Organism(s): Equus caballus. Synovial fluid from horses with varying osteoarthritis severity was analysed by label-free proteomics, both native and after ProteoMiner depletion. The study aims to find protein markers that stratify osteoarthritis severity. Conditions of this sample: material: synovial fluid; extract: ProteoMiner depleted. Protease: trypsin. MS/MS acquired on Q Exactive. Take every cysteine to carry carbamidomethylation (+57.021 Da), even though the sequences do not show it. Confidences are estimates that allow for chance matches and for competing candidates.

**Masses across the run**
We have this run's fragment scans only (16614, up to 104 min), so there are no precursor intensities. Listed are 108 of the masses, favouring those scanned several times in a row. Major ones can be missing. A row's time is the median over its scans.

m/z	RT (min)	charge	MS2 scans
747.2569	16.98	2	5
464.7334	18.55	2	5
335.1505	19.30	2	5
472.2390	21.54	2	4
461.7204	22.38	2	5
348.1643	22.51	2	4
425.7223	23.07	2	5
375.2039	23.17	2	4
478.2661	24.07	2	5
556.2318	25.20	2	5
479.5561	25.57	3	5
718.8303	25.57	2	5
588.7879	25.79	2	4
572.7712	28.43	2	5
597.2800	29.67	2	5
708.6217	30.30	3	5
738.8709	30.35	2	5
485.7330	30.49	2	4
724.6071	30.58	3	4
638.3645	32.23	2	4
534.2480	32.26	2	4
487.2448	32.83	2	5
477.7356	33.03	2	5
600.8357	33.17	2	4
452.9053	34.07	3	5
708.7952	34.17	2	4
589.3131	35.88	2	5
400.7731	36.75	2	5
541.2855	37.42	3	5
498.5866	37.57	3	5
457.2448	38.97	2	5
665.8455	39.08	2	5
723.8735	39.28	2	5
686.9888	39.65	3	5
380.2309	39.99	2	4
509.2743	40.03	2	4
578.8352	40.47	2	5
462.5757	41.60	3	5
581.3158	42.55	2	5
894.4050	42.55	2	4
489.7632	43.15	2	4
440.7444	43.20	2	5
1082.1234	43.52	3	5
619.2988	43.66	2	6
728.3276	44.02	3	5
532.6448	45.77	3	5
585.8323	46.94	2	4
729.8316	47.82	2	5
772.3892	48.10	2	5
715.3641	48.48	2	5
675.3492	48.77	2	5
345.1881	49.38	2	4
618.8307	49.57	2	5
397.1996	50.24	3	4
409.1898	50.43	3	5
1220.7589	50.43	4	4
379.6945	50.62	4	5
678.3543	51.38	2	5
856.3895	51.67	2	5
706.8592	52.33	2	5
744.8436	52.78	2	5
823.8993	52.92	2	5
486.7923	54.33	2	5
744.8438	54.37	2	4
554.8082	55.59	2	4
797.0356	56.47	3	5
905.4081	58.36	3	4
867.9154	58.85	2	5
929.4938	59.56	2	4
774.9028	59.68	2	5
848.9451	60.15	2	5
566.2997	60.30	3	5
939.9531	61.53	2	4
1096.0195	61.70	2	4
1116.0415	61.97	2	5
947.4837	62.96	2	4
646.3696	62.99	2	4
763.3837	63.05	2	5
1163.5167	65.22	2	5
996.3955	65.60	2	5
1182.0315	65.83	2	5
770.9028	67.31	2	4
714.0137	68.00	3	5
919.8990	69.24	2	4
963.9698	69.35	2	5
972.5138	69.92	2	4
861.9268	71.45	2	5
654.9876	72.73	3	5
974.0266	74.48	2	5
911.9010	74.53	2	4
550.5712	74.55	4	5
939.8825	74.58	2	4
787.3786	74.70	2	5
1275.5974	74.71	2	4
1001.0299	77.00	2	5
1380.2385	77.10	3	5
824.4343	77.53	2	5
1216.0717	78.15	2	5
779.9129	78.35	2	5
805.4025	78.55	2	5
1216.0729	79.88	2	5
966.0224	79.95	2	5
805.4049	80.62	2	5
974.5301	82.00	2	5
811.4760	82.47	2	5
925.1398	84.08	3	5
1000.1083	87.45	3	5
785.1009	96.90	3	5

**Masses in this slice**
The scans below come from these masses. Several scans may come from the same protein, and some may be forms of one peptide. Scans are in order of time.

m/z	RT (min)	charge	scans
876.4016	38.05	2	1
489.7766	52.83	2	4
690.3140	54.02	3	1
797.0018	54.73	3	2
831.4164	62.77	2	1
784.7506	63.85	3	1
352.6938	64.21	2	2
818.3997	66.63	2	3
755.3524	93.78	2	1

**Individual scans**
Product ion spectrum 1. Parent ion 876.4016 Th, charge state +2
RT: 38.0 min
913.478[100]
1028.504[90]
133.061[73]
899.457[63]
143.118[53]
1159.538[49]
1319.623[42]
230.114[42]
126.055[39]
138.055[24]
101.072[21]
Hits:
- AVSDRELQEMSTQGSN (prob. 90%)
Source protein: Clusterin (CLU, Q29482)
Peaks accounted for: 101.072 = imm(Q), 133.061 = y1, 143.118 = a2, 230.114 = internal-TQ, 899.457 = b8, 1028.504 = b9, 1159.538 = b10

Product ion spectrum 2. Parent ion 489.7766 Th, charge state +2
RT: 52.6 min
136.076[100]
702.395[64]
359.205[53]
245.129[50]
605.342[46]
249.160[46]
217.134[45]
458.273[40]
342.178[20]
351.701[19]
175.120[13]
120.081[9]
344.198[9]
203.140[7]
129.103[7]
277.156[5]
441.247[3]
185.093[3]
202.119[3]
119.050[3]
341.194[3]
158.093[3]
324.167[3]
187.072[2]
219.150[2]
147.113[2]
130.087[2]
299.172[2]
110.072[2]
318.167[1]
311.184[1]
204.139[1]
Hits:
- YLPFVPSR (prob. 99%)
Source protein: Fibromodulin (FMOD, A2Q126)
Peaks accounted for: 120.081 = imm(F), 136.076 = imm(Y), 158.093 = y1-NH3, 175.120 = y1, 185.093 = internal-PS, 217.134 = internal-PF-CO, 245.129 = internal-PF, 249.160 = a2, 277.156 = b2, 341.194 = y3-H2O, 342.178 = y3-NH3, 344.198 = internal-PFV, 351.701 = y6++, 359.205 = y3, 441.247 = y4-NH3, 458.273 = y4, 605.342 = y5, 702.395 = y6

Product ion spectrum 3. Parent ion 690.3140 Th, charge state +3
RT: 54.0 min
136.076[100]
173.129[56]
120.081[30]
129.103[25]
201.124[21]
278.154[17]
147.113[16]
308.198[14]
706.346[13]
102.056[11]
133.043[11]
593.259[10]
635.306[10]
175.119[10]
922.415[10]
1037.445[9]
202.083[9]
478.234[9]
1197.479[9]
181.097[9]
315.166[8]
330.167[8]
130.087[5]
Hits:
- SINSPPLYCDSEIDAEMK (prob. 99%)
Source protein: Vitamin D-binding protein (GC, F6T0P6)
Peaks accounted for: 102.056 = imm(E), 129.103 = y1-H2O, 130.087 = y1-NH3, 133.043 = imm(C(cam)), 136.076 = imm(Y), 147.113 = y1, 173.129 = a2, 201.124 = b2, 202.083 = internal-NS, 278.154 = y2, 308.198 = internal-PPL, 315.166 = b3, 330.167 = internal-SEI, 478.234 = y4, 593.259 = y5, 706.346 = y6, 922.415 = y8, 1037.445 = y9, 1197.479 = y10

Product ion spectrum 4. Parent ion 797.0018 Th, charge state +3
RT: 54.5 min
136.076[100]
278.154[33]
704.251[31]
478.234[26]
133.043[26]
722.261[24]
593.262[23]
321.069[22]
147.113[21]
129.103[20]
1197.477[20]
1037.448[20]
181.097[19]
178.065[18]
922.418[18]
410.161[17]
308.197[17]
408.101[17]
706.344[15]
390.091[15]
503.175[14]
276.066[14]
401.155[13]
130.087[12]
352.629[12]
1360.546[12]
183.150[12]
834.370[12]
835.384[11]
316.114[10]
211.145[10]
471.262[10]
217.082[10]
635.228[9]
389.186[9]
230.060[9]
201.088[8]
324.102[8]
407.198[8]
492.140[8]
Compared with scan 3, the neutral mass is about 320.06 Da heavier. Recurring here: scan 3's y1, y2, y4, y5, y6, y8, y9 and y10. Shifted by that mass: that scan's b3 to 635.228 (b5 here).
Hits:
- CCSINSPPLYCDSEIDAEMK (prob. 99%)
Source protein: Vitamin D-binding protein (GC, F6T0P6)
Peaks accounted for: 129.103 = y1-H2O, 130.087 = y1-NH3, 133.043 = a1, 136.076 = imm(Y), 147.113 = y1, 183.150 = internal-PL-CO, 201.088 = internal-AE, 211.145 = internal-PL, 217.082 = internal-SE, 276.066 = internal-CD, 278.154 = y2, 308.197 = internal-PPL, 316.114 = internal-DAE, 321.069 = b2, 324.102 = internal-YC, 389.186 = y3-H2O, 390.091 = b3-H2O, 407.198 = y3, 408.101 = b3, 471.262 = internal-PPLY, 478.234 = y4, 492.140 = internal-CDSE, 503.175 = b4-H2O, 593.262 = y5, 635.228 = b5, 704.251 = b6-H2O, 706.344 = y6, 722.261 = b6, 834.370 = y14++, 835.384 = y7, 922.418 = y8, 1037.448 = y9, 1197.477 = y10, 1360.546 = y11

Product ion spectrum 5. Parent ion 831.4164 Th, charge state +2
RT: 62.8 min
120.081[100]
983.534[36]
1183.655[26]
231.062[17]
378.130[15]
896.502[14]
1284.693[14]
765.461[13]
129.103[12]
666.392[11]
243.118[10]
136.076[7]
Hits:
- DDFTSLSMVLYSRK (prob. 99%)
Source protein: Vitamin D-binding protein (GC, F6T0P6)
Peaks accounted for: 120.081 = imm(F), 129.103 = y1-H2O, 136.076 = imm(Y), 231.062 = b2, 378.130 = b3, 666.392 = y5, 765.461 = y6, 896.502 = y7, 983.534 = y8, 1183.655 = y10, 1284.693 = y11

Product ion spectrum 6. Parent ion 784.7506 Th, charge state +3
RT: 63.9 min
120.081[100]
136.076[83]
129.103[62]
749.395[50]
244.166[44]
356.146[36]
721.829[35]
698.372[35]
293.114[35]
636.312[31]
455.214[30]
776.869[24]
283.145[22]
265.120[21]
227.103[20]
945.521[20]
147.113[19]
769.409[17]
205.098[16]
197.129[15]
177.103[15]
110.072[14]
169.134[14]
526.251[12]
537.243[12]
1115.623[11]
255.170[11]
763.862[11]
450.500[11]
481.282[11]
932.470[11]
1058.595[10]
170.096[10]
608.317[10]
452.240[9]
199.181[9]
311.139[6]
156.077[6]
Hits:
- LNDGHVIPVLGFGTYAPEEVPK (prob. 99%)
Source protein: Aldo-keto reductase family 1 member C23-like protein (PGFS, Q6W8P9)
Peaks accounted for: 110.072 = imm(H), 120.081 = imm(F), 129.103 = y1-H2O, 136.076 = imm(Y), 147.113 = y1, 169.134 = internal-PV-CO, 177.103 = internal-GF-CO, 197.129 = internal-PV, 205.098 = internal-GF, 227.103 = internal-PE, 244.166 = y2, 265.120 = internal-TY, 356.146 = internal-PEE, 455.214 = internal-PEEV, 537.243 = b5, 608.317 = a6, 636.312 = b6, 698.372 = y6, 749.395 = b7, 769.409 = y7, 932.470 = y8, 945.521 = b9, 1058.595 = b10, 1115.623 = b11

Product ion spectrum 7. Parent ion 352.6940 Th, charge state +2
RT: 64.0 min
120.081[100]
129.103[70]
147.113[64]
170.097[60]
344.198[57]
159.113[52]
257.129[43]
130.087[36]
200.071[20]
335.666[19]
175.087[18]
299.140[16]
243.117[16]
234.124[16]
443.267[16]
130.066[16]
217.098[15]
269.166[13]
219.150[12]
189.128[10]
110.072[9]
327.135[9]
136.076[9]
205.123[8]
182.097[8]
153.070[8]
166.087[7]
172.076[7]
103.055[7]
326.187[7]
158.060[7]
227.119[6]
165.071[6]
Hits: unknown

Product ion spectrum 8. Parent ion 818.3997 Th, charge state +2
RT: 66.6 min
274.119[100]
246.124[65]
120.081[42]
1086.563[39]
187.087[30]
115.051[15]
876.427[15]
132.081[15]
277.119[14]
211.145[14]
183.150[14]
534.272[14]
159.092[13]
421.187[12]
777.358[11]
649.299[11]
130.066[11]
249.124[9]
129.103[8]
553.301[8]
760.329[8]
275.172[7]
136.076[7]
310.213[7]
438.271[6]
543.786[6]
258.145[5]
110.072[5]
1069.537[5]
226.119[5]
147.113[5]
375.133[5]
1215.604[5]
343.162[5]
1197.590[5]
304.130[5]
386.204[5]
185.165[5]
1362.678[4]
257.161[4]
Hits:
- SWFEPLVQDMQQK (prob. 99%)
Source protein: Apolipoprotein E (APOE, F6VBP9)
Peaks accounted for: 120.081 = imm(F), 129.103 = y1-H2O, 147.113 = y1, 159.092 = imm(W), 183.150 = internal-PL-CO, 211.145 = internal-PL, 246.124 = a2, 249.124 = internal-FE-CO, 257.161 = y2-H2O, 258.145 = y2-NH3, 274.119 = b2, 275.172 = y2, 277.119 = internal-FE, 310.213 = internal-PLV, 343.162 = internal-VQD, 375.133 = internal-QDM, 386.204 = y3-NH3, 421.187 = b3, 438.271 = internal-PLVQ, 534.272 = y4, 543.786 = y9++, 553.301 = internal-PLVQD, 649.299 = y5, 760.329 = y6-NH3, 777.358 = y6, 876.427 = y7, 1069.537 = y9-NH3, 1086.563 = y9, 1197.590 = y10-H2O, 1215.604 = y10, 1362.678 = y11

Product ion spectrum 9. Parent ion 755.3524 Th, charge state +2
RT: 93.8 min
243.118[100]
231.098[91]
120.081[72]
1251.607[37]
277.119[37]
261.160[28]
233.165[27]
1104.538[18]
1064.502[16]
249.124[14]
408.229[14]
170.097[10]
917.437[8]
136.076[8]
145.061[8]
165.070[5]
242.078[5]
Hits: none found

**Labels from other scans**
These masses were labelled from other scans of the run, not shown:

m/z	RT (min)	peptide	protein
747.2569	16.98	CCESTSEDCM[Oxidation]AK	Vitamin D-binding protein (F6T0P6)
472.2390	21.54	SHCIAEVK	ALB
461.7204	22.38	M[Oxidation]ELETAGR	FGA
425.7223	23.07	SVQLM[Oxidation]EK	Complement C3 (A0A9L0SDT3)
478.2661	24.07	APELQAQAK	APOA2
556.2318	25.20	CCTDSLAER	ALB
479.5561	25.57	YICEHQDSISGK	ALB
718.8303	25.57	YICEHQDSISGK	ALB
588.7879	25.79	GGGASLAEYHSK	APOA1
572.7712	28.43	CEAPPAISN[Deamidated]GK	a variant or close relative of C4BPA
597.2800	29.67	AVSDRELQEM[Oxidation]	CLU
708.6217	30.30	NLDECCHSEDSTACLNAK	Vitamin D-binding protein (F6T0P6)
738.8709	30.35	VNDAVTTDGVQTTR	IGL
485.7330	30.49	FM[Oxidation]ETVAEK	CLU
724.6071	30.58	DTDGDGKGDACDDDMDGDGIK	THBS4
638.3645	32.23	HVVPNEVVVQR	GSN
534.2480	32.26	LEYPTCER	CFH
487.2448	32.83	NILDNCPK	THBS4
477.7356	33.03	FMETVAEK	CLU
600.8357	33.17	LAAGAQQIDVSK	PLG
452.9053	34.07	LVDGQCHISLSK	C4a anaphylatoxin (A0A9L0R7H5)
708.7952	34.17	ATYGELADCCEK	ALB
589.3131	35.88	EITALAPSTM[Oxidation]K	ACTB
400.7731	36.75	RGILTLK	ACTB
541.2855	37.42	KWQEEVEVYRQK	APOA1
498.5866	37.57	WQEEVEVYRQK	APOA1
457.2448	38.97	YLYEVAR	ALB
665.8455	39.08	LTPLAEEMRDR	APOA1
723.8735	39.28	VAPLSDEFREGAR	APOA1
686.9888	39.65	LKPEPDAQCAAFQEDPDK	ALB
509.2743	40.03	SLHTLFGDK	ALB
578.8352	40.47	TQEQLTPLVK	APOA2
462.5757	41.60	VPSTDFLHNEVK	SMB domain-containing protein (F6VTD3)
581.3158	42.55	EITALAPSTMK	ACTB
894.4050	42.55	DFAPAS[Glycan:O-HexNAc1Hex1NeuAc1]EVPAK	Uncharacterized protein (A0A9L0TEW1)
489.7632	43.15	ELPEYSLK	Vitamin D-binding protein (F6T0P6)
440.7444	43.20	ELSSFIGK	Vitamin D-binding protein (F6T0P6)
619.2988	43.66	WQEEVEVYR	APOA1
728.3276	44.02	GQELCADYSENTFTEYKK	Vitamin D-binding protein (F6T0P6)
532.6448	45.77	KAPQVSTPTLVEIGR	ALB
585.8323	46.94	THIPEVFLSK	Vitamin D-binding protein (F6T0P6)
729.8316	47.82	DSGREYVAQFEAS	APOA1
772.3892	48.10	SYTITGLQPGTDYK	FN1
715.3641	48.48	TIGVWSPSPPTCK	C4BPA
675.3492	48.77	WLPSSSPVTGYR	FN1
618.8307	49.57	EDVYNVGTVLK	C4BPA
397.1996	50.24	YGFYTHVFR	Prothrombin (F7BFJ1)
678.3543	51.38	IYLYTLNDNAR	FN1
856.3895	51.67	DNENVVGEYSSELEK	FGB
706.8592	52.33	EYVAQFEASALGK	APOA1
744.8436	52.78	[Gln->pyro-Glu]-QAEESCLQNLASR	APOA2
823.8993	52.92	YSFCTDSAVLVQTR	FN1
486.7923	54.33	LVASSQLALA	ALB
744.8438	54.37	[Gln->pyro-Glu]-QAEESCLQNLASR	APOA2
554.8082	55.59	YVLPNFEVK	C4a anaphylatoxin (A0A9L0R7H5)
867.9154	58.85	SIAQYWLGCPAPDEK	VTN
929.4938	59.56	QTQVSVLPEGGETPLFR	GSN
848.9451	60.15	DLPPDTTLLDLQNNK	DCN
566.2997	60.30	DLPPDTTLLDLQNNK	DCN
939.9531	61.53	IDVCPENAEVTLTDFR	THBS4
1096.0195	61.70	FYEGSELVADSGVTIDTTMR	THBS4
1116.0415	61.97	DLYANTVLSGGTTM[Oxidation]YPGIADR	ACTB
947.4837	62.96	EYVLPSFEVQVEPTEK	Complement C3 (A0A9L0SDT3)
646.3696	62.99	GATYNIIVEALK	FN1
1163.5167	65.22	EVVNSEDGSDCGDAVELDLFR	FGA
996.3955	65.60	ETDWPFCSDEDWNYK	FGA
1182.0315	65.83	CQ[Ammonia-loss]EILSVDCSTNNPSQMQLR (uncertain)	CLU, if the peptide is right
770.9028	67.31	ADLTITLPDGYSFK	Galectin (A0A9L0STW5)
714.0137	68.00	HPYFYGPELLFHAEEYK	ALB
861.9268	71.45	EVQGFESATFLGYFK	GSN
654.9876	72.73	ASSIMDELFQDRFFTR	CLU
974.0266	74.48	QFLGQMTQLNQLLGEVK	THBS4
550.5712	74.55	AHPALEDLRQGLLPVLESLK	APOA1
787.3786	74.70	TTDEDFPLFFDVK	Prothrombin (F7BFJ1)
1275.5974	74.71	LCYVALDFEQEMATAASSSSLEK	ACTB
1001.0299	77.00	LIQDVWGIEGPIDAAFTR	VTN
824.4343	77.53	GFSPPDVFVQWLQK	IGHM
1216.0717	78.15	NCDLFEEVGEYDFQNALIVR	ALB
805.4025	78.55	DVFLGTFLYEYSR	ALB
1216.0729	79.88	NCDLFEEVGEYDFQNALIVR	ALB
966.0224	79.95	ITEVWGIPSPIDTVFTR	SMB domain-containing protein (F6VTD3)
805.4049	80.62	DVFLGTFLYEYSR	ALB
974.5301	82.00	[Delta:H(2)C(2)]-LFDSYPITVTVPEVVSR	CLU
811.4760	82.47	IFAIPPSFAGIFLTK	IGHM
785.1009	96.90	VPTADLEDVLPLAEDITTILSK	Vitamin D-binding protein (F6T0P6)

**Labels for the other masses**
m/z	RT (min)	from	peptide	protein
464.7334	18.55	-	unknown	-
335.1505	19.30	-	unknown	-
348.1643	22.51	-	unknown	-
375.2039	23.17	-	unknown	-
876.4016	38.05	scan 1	AVSDRELQEMSTQGSN	CLU
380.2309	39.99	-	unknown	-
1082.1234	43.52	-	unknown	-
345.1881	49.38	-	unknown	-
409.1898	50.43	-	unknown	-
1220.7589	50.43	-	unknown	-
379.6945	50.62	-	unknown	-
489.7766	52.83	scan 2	YLPFVPSR	FMOD
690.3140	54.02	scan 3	SINSPPLYCDSEIDAEMK	Vitamin D-binding protein (F6T0P6)
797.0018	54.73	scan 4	CCSINSPPLYCDSEIDAEMK	Vitamin D-binding protein (F6T0P6)
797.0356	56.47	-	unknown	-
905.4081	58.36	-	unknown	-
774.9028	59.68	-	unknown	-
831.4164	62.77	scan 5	DDFTSLSMVLYSRK	Vitamin D-binding protein (F6T0P6)
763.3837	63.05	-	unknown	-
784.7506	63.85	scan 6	LNDGHVIPVLGFGTYAPEEVPK	PGFS
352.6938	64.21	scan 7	unknown	-
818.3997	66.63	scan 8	SWFEPLVQDMQQK	APOE
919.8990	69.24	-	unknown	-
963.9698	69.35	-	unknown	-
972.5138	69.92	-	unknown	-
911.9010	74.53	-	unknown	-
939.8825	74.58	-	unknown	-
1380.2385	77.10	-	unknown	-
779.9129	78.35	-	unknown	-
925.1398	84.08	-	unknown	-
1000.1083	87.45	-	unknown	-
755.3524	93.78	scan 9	unknown	-

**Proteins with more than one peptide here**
- Scans 3, 4 and 5: 3 peptides of Vitamin D-binding protein (GC, F6T0P6). These scans cover residues 52-65 and 466-485 of its 488 residues.